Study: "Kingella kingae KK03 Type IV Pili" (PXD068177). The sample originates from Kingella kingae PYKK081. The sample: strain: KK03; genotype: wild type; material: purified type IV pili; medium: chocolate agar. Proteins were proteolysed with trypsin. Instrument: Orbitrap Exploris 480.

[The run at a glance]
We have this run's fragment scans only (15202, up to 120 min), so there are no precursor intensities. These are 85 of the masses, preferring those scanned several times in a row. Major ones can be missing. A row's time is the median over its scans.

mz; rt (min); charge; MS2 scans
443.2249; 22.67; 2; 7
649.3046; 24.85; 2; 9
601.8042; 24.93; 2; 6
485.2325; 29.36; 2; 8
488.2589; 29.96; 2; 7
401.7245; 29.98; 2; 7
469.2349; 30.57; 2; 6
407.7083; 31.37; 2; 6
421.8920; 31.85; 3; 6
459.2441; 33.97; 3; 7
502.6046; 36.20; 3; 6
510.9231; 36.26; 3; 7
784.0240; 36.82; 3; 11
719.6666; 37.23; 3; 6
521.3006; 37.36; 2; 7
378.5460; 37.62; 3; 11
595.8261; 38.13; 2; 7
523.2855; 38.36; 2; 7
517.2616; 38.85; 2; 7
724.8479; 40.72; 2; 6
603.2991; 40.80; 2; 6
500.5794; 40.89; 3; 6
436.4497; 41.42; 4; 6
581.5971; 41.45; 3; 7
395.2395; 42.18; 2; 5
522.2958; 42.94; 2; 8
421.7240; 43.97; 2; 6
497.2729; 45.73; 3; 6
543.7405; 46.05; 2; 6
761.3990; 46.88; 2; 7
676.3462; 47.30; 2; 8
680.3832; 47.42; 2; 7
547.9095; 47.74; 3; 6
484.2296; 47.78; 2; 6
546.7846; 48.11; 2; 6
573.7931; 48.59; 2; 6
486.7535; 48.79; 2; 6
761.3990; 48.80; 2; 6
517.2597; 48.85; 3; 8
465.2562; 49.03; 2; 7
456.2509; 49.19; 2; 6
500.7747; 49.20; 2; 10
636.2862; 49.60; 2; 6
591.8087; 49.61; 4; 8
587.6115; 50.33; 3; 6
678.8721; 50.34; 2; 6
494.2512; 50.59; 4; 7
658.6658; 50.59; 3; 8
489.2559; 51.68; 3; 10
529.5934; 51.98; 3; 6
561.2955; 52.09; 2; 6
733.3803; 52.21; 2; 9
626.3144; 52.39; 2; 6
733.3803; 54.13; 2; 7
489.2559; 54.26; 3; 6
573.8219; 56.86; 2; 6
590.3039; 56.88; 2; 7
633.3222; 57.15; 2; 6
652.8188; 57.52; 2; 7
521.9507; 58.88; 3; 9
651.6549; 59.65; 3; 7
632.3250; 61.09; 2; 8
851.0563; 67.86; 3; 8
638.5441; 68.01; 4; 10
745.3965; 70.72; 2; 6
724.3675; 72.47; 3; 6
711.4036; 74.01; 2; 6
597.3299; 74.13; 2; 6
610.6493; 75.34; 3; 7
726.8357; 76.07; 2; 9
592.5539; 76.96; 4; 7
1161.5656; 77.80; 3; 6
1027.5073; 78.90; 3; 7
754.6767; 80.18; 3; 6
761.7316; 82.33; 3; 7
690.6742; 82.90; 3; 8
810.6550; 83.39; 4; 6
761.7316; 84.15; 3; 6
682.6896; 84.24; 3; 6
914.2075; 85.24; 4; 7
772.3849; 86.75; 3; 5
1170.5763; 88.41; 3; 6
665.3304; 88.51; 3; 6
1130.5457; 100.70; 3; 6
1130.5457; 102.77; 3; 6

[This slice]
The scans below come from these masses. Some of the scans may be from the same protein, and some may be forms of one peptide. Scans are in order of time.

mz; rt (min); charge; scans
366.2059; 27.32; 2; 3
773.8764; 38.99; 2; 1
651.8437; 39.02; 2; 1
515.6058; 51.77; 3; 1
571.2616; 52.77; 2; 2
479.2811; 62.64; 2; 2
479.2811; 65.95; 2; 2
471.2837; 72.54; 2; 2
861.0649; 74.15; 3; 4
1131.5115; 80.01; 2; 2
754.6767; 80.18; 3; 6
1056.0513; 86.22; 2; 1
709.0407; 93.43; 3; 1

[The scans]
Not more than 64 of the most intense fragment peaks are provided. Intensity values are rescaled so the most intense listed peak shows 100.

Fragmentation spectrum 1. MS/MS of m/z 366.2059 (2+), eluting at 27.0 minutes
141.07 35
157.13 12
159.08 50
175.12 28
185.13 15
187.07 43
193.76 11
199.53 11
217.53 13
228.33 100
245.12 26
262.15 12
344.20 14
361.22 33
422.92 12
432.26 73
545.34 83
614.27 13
Proposed sequence: GELAVSR (confidence 0.99)
From: Tfp pilus assembly protein PilW (NCTC10529_01295, A0AAX2J5G7)
Matched peaks: 545.34 [y(5)] | 432.26 [y(4)] | 159.08 [a(2)] | 187.07 [b(2)] | 361.22 [y(3)] | 175.12 [y(1)] | 245.12 [y(2)-NH3] | 185.13 [internal LA] | 344.20 [y(3)-NH3] | 262.15 [y(2)] | 157.13 [internal LA-CO]

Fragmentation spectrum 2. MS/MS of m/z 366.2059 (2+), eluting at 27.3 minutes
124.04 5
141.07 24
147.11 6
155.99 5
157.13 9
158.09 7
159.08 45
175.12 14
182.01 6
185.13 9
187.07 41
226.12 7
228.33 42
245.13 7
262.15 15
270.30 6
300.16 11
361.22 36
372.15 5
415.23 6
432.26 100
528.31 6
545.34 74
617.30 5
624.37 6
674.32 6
Same precursor as scan 1 and at about the same time. The peaks in common include scan 1's b(2), y(1), y(2), y(3), y(4) and y(5).
Proposed sequence: GELAVSR (confidence 0.99)
From: Tfp pilus assembly protein PilW (NCTC10529_01295, A0AAX2J5G7)
Matched peaks: 432.26 [y(4)] | 545.34 [y(5)] | 159.08 [a(2)] | 187.07 [b(2)] | 361.22 [y(3)] | 262.15 [y(2)] | 175.12 [y(1)] | 300.16 [b(3)] | 185.13 [internal LA] | 157.13 [internal LA-CO] | 245.13 [y(2)-NH3] | 158.09 [y(1)-NH3] | 415.23 [y(4)-NH3]

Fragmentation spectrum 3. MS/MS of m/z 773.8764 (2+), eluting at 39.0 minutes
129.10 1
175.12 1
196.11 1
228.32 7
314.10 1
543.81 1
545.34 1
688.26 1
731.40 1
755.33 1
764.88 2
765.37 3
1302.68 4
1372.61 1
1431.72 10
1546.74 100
Proposed sequence: DESEQARGELAVSR (confidence 0.90)
From: Tfp pilus assembly protein PilW (NCTC10529_01295, A0AAX2J5G7)
Matched peaks: 1546.74 [prec] | 1431.72 [y(13)] | 1302.68 [y(12)] | 765.37 [prec-NH3(2+)] | 764.88 [prec-H2O(2+)] | 731.40 [y(7)] | 175.12 [y(1)] | 543.81 [y(10)(2+)] | 545.34 [y(5)] | 1372.61 [b(13)] | 314.10 [b(3)-H2O]

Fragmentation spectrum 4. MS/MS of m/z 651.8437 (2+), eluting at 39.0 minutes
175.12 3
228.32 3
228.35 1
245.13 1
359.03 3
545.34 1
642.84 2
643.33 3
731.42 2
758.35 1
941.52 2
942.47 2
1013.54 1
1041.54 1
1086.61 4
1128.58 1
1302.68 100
Against scan 3, this peptide measures about 244.07 Da lighter. The peaks in common include scan 3's y(1), y(5) and y(7).
Proposed sequence: SEQARGELAVSR (confidence 0.99)
From: Tfp pilus assembly protein PilW (NCTC10529_01295, A0AAX2J5G7)
Matched peaks: 1302.68 [prec] | 1086.61 [y(10)] | 175.12 [y(1)] | 643.33 [prec-NH3(2+)] | 731.42 [y(7)] | 942.47 [b(9)] | 642.84 [prec-H2O(2+)] | 941.52 [y(9)-NH3] | 245.13 [y(2)-NH3] | 758.35 [b(7)] | 545.34 [y(5)] | 1128.58 [b(11)] | 1041.54 [b(10)] | 1013.54 [a(10)]

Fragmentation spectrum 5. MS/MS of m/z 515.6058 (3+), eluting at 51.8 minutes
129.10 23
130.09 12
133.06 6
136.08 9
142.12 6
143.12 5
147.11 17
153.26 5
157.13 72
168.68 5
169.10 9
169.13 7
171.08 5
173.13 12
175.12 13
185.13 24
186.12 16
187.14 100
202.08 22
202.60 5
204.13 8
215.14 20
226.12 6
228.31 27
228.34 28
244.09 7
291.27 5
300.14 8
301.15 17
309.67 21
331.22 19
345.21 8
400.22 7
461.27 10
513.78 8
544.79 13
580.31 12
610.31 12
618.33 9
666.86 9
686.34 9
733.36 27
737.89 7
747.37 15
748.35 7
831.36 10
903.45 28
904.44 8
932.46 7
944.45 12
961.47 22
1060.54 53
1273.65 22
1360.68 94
Proposed sequence: ALSNVVIDDTADRR (confidence 0.99)
From: Lipoprotein (NCTC10529_00114, A0AAX2J0B5)
Matched peaks: 1360.68 [y(12)] | 157.13 [a(2)] | 1060.54 [y(9)] | 733.36 [y(6)] | 185.13 [b(2)] | 1273.65 [y(11)] | 961.47 [y(8)] | 202.08 [internal SN] | 309.67 [y(5)(2+)] | 331.22 [y(2)] | 301.15 [y(5)-NH3(2+)] | 175.12 [y(1)] | 580.31 [y(10)(2+)] | 944.45 [y(8)-NH3] | 831.36 [y(7)-NH3] | 618.33 [y(5)] | 400.22 [internal SNVV]

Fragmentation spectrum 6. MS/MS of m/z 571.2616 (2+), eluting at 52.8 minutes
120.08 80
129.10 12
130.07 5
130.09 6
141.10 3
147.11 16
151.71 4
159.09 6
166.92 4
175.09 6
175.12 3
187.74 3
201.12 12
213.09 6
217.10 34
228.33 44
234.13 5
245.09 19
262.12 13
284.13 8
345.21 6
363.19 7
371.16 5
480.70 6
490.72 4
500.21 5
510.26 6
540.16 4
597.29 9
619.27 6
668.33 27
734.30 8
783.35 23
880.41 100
Proposed sequence: FNPDASFTDK (confidence 0.99)
From: Lipoprotein (NCTC10529_00114, A0AAX2J0B5)
Matched peaks: 880.41 [y(8)] | 120.08 [imm. F] | 668.33 [y(6)] | 783.35 [y(7)] | 245.09 [b(2)-NH3] | 147.11 [y(1)] | 262.12 [b(2)] | 129.10 [y(1)-H2O] | 597.29 [y(5)] | 284.13 [internal PDA] | 363.19 [y(3)] | 510.26 [y(4)] | 213.09 [internal PD] | 130.09 [y(1)-NH3] | 234.13 [a(2)] | 371.16 [internal PDAS]

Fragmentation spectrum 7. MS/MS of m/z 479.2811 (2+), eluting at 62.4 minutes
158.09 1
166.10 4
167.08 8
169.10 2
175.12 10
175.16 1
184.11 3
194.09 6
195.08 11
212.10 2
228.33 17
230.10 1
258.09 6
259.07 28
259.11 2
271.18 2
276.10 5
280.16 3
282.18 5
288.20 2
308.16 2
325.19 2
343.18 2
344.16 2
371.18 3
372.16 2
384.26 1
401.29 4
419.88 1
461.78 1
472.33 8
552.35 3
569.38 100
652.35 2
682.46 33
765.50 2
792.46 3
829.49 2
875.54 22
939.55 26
Proposed sequence: QM(ox)LPALIR (confidence 0.99)
From: Tfp pilus assembly protein PilW (NCTC10529_01295, A0AAX2J5G7)
Matched peaks: 569.38 [y(5)] | 682.46 [y(6)] | 259.07 [b(2)-NH3] | 175.12 [y(1)] | 472.33 [y(4)] | 258.09 [b(2)-H2O] | 276.10 [b(2)] | 282.18 [internal LPA] | 401.29 [y(3)] | 552.35 [y(5)-NH3] | 371.18 [b(3)-H2O] | 169.10 [internal PA] | 288.20 [y(2)] | 212.10 [b(2)-CH4SO] | 325.19 [b(3)-CH4SO] | 372.16 [b(3)-NH3] | 271.18 [y(2)-NH3] | 765.50 [y(7)-CH4SO] | 829.49 [y(7)] | 652.35 [b(6)-H2O] | 384.26 [y(3)-NH3] | 158.09 [y(1)-NH3]

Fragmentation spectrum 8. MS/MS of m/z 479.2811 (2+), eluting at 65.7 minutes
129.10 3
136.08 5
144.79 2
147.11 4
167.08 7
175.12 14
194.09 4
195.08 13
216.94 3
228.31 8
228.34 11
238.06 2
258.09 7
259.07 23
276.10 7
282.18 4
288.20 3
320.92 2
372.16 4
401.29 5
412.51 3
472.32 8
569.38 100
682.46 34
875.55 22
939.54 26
The same precursor as scan 7, but 3 min later. Recurring here: that scan's b(2), y(1), y(2), y(3), y(4), y(5) and y(6).
Proposed sequence: QM(ox)LPALIR (confidence 0.99)
From: Tfp pilus assembly protein PilW (NCTC10529_01295, A0AAX2J5G7)
Matched peaks: 569.38 [y(5)] | 682.46 [y(6)] | 259.07 [b(2)-NH3] | 175.12 [y(1)] | 472.32 [y(4)] | 276.10 [b(2)] | 258.09 [b(2)-H2O] | 401.29 [y(3)] | 372.16 [b(3)-NH3] | 282.18 [internal LPA] | 288.20 [y(2)]

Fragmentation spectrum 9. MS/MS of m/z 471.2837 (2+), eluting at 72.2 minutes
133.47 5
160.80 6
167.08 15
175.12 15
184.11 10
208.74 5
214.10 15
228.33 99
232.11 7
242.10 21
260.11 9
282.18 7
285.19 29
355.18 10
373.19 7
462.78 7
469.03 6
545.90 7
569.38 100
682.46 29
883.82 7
Relative to scan 7, this peptide measures about 15.99 Da lighter. Recurring here: that scan's y(1), y(5) and y(6). Shifted by that mass: that scan's b(2) to 260.11.
Proposed sequence: QMLPALIR (confidence 0.90)
From: Tfp pilus assembly protein PilW (NCTC10529_01295, A0AAX2J5G7)
Matched peaks: 569.38 [y(5)] | 285.19 [y(5)(2+)] | 682.46 [y(6)] | 242.10 [b(2)-H2O] | 175.12 [y(1)] | 355.18 [b(3)-H2O] | 260.11 [b(2)] | 232.11 [a(2)] | 282.18 [internal LPA] | 373.19 [b(3)]

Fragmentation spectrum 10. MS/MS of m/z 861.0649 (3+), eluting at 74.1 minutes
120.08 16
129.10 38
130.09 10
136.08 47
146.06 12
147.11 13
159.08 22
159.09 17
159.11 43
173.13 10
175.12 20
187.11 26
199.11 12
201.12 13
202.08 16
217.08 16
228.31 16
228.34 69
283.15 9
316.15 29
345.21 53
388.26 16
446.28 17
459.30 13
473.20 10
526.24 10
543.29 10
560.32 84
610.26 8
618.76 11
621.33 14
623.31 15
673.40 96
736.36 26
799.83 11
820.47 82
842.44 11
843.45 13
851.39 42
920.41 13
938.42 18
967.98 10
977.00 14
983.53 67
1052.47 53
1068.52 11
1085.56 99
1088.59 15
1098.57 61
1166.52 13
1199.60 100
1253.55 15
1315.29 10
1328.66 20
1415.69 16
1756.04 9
Proposed sequence: YRTSIDDSNNSETDYFINATVR (confidence 0.99)
From: Tfp pilus assembly protein PilW (NCTC10529_01295, A0AAX2J5G7)
Matched peaks: 1199.60 [y(10)] | 673.40 [y(6)] | 560.32 [y(5)] | 820.47 [y(7)] | 983.53 [y(8)] | 1098.57 [y(9)] | 1052.47 [b(9)] | 136.08 [imm. Y] | 851.39 [b(7)] | 316.15 [internal SID] | 736.36 [b(6)] | 1328.66 [y(11)] | 175.12 [y(1)] | 938.42 [b(8)] | 446.28 [y(4)] | 120.08 [imm. F] | 202.08 [internal SN] | 217.08 [internal SE] | 1415.69 [y(12)] | 1253.55 [b(11)] | 621.33 [b(5)] | 201.12 [internal SI] | 920.41 [b(8)-H2O] | 1166.52 [b(10)] | 618.76 [b(11)-NH3(2+)] | 799.83 [b(14)(2+)] | 543.29 [y(5)-NH3] | 173.13 [internal SI-CO]

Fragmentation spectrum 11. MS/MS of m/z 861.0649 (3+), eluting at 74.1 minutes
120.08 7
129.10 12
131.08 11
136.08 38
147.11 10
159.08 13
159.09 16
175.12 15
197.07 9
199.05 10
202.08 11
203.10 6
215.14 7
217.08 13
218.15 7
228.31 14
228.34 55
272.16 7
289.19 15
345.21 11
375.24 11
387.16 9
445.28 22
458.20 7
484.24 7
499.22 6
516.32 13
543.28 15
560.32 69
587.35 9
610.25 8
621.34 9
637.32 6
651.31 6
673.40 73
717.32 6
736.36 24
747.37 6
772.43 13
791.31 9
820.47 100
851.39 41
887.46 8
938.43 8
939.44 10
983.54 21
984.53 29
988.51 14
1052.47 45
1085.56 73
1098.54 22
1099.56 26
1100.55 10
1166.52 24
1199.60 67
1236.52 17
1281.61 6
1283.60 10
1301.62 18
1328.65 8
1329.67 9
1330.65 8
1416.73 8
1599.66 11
Same precursor as scan 10 and at about the same time. The peaks in common include scan 10's b(10), y(1), y(5), y(6), y(7), y(8), y(10) and y(11).
Proposed sequence: YRTSIDDSNNSETDYFINATVR (confidence 0.99)
From: Tfp pilus assembly protein PilW (NCTC10529_01295, A0AAX2J5G7)
Matched peaks: 820.47 [y(7)] | 673.40 [y(6)] | 560.32 [y(5)] | 1199.60 [y(10)] | 1052.47 [b(9)] | 851.39 [b(7)] | 136.08 [imm. Y] | 736.36 [b(6)] | 1166.52 [b(10)] | 983.54 [y(8)] | 1236.52 [b(11)-NH3] | 175.12 [y(1)] | 543.28 [y(5)-NH3] | 217.08 [internal SE] | 375.24 [y(3)] | 202.08 [internal SN] | 939.44 [b(8) 13C] | 621.34 [b(5)] | 791.31 [b(14)-NH3(2+)] | 1328.65 [y(11)] | 938.43 [b(8)] | 272.16 [internal ATV] | 120.08 [imm. F]

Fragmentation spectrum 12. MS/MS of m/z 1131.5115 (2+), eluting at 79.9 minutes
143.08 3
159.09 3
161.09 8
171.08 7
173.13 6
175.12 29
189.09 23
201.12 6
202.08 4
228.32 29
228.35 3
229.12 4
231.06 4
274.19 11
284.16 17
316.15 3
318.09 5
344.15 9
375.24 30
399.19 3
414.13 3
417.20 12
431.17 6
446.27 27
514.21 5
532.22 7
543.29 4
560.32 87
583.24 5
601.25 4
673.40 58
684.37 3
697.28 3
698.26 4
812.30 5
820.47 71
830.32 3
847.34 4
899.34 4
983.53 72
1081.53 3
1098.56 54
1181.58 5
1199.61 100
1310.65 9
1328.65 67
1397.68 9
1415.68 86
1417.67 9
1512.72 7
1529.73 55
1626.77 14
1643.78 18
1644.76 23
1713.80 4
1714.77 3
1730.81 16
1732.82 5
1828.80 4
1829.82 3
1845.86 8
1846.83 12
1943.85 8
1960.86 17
Relative to scan 10, the neutral mass is about 319.16 Da lighter. Recurring here: scan 10's y(5), y(6), y(7), y(8), y(9), y(10), y(11) and y(12). Moved by the same mass: scan 10's b(6) to 417.20 (b(4) here), b(7) to 532.22 (b(5) here), b(10) to 847.34 (b(8) here).
Proposed sequence: TSIDDSNNSETDYFINATVR (confidence 0.99)
From: Tfp pilus assembly protein PilW (NCTC10529_01295, A0AAX2J5G7)
Matched peaks: 1199.61 [y(10)] | 560.32 [y(5)] | 1415.68 [y(12)] | 983.53 [y(8)] | 820.47 [y(7)] | 1328.65 [y(11)] | 673.40 [y(6)] | 1529.73 [y(13)] | 1098.56 [y(9)] | 375.24 [y(3)] | 175.12 [y(1)] | 446.27 [y(4)] | 189.09 [b(2)] | 1643.78 [y(14)] | 1960.86 [y(17)] | 284.16 [b(3)-H2O] | 1730.81 [y(15)] | 417.20 [b(4)] | 274.19 [y(2)] | 1397.68 [y(12)-H2O] | 1310.65 [y(11)-H2O] | 344.15 [internal IDD] | 161.09 [a(2)] | 532.22 [b(5)] | 171.08 [b(2)-H2O] | 173.13 [internal SI-CO] | 201.12 [internal SI] | 318.09 [internal DDS] | 514.21 [b(5)-H2O] | 601.25 [b(6)-H2O] | 202.08 [internal SN] | 847.34 [b(8)] | 231.06 [internal DD] | 543.29 [y(5)-NH3] | 1828.80 [y(16)-NH3] | 229.12 [internal ID] | 399.19 [b(4)-H2O] | 1081.53 [y(9)-NH3] | 830.32 [b(8)-NH3]

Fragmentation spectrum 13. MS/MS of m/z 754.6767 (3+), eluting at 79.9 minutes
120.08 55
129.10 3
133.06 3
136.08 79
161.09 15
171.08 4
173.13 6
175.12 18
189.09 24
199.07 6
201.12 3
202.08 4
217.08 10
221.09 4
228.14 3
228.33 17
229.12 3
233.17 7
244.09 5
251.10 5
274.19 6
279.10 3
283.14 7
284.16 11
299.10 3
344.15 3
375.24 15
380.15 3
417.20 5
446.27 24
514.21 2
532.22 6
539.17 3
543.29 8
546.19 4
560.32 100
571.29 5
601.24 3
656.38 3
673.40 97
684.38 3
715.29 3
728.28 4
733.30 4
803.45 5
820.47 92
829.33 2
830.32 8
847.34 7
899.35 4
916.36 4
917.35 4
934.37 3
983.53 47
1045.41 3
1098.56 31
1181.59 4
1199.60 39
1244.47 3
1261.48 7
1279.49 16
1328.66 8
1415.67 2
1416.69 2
Same neutral mass as scan 12, in a different charge state and at about the same time. The peaks in common include scan 12's y(4), y(5), y(6), y(7), y(8), y(9), y(10) and y(11).
Proposed sequence: TSIDDSNNSETDYFINATVR (confidence 0.99)
From: Tfp pilus assembly protein PilW (NCTC10529_01295, A0AAX2J5G7)
Matched peaks: 560.32 [y(5)] | 673.40 [y(6)] | 820.47 [y(7)] | 136.08 [imm. Y] | 120.08 [imm. F] | 983.53 [y(8)] | 1199.60 [y(10)] | 1098.56 [y(9)] | 189.09 [b(2)] | 446.27 [y(4)] | 175.12 [y(1)] | 1279.49 [b(12)] | 375.24 [y(3)] | 161.09 [a(2)] | 284.16 [b(3)-H2O] | 217.08 [internal SE] | 1328.66 [y(11)] | 543.29 [y(5)-NH3] | 830.32 [b(8)-NH3] | 1261.48 [b(12)-H2O] | 847.34 [b(8)] | 274.19 [y(2)] | 532.22 [b(5)] | 199.07 [internal SE-H2O] | 173.13 [internal SI-CO] | 251.10 [internal DY-CO] | 803.45 [y(7)-NH3] | 417.20 [b(4)] | 733.30 [b(7)] | 171.08 [b(2)-H2O] | 1181.59 [y(10)-H2O] | 917.35 [b(9)-NH3] | 202.08 [internal SN] | 916.36 [b(9)-H2O] | 201.12 [internal SI] | 1045.41 [b(10)-H2O] | 279.10 [internal DY] | 228.14 [internal IN] | 380.15 [internal TDY] | 934.37 [b(9)] | 229.12 [internal ID] | 344.15 [internal IDD] | 715.29 [b(7)-H2O] | 656.38 [y(6)-NH3] | 601.24 [b(6)-H2O] | 829.33 [b(8)-H2O] | 514.21 [b(5)-H2O]

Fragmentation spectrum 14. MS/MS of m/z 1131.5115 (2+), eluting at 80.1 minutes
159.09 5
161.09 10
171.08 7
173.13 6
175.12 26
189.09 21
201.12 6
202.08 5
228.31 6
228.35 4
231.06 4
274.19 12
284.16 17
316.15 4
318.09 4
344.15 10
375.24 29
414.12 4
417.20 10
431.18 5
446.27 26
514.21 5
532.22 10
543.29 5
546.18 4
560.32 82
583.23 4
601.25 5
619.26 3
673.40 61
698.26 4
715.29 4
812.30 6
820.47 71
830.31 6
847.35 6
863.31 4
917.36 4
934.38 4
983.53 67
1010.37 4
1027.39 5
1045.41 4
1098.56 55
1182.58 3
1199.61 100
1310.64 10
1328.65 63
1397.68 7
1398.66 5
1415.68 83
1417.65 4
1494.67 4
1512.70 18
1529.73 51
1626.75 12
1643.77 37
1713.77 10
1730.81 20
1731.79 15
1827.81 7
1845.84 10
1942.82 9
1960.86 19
Same precursor as scan 12 and at about the same time. Shared peaks include scan 12's y(9), y(10), y(11), y(12), y(13), y(14), y(15) and y(17).
Proposed sequence: TSIDDSNNSETDYFINATVR (confidence 0.99)
From: Tfp pilus assembly protein PilW (NCTC10529_01295, A0AAX2J5G7)
Matched peaks: 1199.61 [y(10)] | 1415.68 [y(12)] | 560.32 [y(5)] | 820.47 [y(7)] | 983.53 [y(8)] | 1328.65 [y(11)] | 673.40 [y(6)] | 1098.56 [y(9)] | 1529.73 [y(13)] | 1643.77 [y(14)] | 375.24 [y(3)] | 446.27 [y(4)] | 175.12 [y(1)] | 189.09 [b(2)] | 1730.81 [y(15)] | 1960.86 [y(17)] | 1512.70 [y(13)-NH3] | 284.16 [b(3)-H2O] | 274.19 [y(2)] | 1626.75 [y(14)-NH3] | 1310.64 [y(11)-H2O] | 417.20 [b(4)] | 161.09 [a(2)] | 1845.84 [y(16)] | 532.22 [b(5)] | 1713.77 [y(15)-NH3] | 344.15 [internal IDD] | 1827.81 [y(16)-H2O] | 1397.68 [y(12)-H2O] | 171.08 [b(2)-H2O] | 201.12 [internal SI] | 173.13 [internal SI-CO] | 847.35 [b(8)] | 830.31 [b(8)-NH3] | 601.25 [b(6)-H2O] | 514.21 [b(5)-H2O] | 543.29 [y(5)-NH3] | 202.08 [internal SN] | 431.18 [internal SIDD] | 1398.66 [y(12)-NH3] | 1045.41 [b(10)-H2O] | 231.06 [internal DD] | 715.29 [b(7)-H2O] | 316.15 [internal SID] | 318.09 [internal DDS] | 934.38 [b(9)] | 1182.58 [y(10)-NH3] | 619.26 [b(6)]

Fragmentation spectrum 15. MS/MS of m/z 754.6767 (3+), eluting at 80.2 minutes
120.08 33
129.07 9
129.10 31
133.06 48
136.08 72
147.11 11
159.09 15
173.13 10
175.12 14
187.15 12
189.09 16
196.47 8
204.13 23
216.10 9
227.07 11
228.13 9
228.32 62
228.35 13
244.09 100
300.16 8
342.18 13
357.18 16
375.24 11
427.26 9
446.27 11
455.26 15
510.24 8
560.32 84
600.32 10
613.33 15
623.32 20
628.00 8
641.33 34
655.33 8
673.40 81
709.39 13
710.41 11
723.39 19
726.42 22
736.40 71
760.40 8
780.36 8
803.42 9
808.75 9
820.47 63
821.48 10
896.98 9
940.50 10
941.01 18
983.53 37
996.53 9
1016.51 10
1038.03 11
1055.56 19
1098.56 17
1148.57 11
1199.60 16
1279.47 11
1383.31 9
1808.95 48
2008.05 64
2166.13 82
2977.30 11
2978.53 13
Same precursor as scan 13 and at about the same time. Recurring here: that scan's y(3), y(4), y(5), y(6), y(7), y(8), y(9) and y(10).
Proposed sequence: TSIDDSNNSETDYFINATVR (confidence 0.99)
From: Tfp pilus assembly protein PilW (NCTC10529_01295, A0AAX2J5G7)
Matched peaks: 560.32 [y(5)] | 673.40 [y(6)] | 136.08 [imm. Y] | 820.47 [y(7)] | 983.53 [y(8)] | 120.08 [imm. F] | 1098.56 [y(9)] | 1199.60 [y(10)] | 189.09 [b(2)] | 175.12 [y(1)] | 375.24 [y(3)] | 446.27 [y(4)]

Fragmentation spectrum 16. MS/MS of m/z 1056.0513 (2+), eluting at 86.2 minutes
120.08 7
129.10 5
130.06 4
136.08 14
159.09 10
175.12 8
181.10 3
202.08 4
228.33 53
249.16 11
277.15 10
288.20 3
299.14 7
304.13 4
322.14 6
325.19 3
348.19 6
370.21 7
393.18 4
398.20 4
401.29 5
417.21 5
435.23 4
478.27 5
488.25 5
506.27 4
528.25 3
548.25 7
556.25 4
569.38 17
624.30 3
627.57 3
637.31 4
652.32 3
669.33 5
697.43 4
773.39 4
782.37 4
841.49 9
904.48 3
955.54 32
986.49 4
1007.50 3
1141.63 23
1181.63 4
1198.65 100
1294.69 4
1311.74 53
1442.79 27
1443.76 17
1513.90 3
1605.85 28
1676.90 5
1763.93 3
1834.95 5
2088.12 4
Proposed sequence: LYASAYMLGSVNGSQPALLR (confidence 0.99)
From: Tfp pilus assembly protein PilW (NCTC10529_01295, A0AAX2J5G7)
Matched peaks: 1198.65 [y(12)] | 1311.74 [y(13)] | 955.54 [y(9)] | 1605.85 [y(15)] | 1442.79 [y(14)] | 1141.63 [y(11)] | 569.38 [y(5)] | 136.08 [imm. Y] | 249.16 [a(2)] | 277.15 [b(2)] | 841.49 [y(8)] | 175.12 [y(1)] | 322.14 [internal YAS] | 348.19 [b(3)] | 1676.90 [y(16)] | 417.21 [b(4)-H2O] | 488.25 [b(5)-H2O] | 401.29 [y(3)] | 1834.95 [y(18)] | 669.33 [b(6)] | 478.27 [a(5)] | 1294.69 [y(13)-NH3] | 697.43 [y(6)] | 435.23 [b(4)] | 1181.63 [y(12)-NH3] | 506.27 [b(5)] | 393.18 [internal YASA] | 304.13 [internal YAS-H2O] | 1763.93 [y(17)] | 288.20 [y(2)]

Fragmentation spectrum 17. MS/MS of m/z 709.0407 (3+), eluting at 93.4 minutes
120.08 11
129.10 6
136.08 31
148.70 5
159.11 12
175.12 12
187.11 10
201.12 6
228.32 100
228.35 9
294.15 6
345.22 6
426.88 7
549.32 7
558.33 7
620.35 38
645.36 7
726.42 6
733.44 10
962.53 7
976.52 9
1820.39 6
Proposed sequence: LPFSISVAGNYDQIAQFVR (confidence 0.90)
From: Pilus assembly protein, PilO (NCTC10529_01151, A0AAX2J3Z5)
Matched peaks: 620.35 [y(5)] | 136.08 [imm. Y] | 159.11 [internal SV-CO] | 175.12 [y(1)] | 120.08 [imm. F] | 733.44 [y(6)] | 187.11 [internal SV] | 976.52 [y(8)] | 645.36 [b(6)] | 549.32 [y(4)] | 558.33 [b(5)] | 726.42 [b(7)-H2O] | 201.12 [internal SI]

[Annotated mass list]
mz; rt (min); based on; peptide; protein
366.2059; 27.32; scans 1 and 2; GELAVSR; Tfp pilus assembly protein PilW (A0AAX2J5G7)
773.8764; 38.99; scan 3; DESEQARGELAVSR; Tfp pilus assembly protein PilW (A0AAX2J5G7)
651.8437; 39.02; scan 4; SEQARGELAVSR; Tfp pilus assembly protein PilW (A0AAX2J5G7)
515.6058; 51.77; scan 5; ALSNVVIDDTADRR; Lipoprotein (A0AAX2J0B5)
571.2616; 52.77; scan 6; FNPDASFTDK; Lipoprotein (A0AAX2J0B5)
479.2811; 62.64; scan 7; QM(ox)LPALIR; Tfp pilus assembly protein PilW (A0AAX2J5G7)
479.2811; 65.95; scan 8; QM(ox)LPALIR; Tfp pilus assembly protein PilW (A0AAX2J5G7)
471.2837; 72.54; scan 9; QMLPALIR; Tfp pilus assembly protein PilW (A0AAX2J5G7)
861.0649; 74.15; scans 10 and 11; YRTSIDDSNNSETDYFINATVR; Tfp pilus assembly protein PilW (A0AAX2J5G7)
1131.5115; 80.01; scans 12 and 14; TSIDDSNNSETDYFINATVR; Tfp pilus assembly protein PilW (A0AAX2J5G7)
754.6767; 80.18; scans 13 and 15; TSIDDSNNSETDYFINATVR; Tfp pilus assembly protein PilW (A0AAX2J5G7)
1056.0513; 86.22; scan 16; LYASAYMLGSVNGSQPALLR; Tfp pilus assembly protein PilW (A0AAX2J5G7)
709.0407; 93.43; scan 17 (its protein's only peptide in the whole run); LPFSISVAGNYDQIAQFVR; Pilus assembly protein, PilO (A0AAX2J3Z5) (rests on one peptide)

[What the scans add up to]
- Scans 1, 2, 3, 4, 7, 8, 9, 10, 11, 12, 13, 14, 15 and 16: 7 peptides of Tfp pilus assembly protein PilW (NCTC10529_01295, A0AAX2J5G7). These scans cover residues 219-252, 309-316 and 321-342 of its 354 residues.
- Scans 5 and 6: 2 peptides of Lipoprotein (NCTC10529_00114, A0AAX2J0B5). These scans cover residues 64-73 and 130-143 of its 198 residues.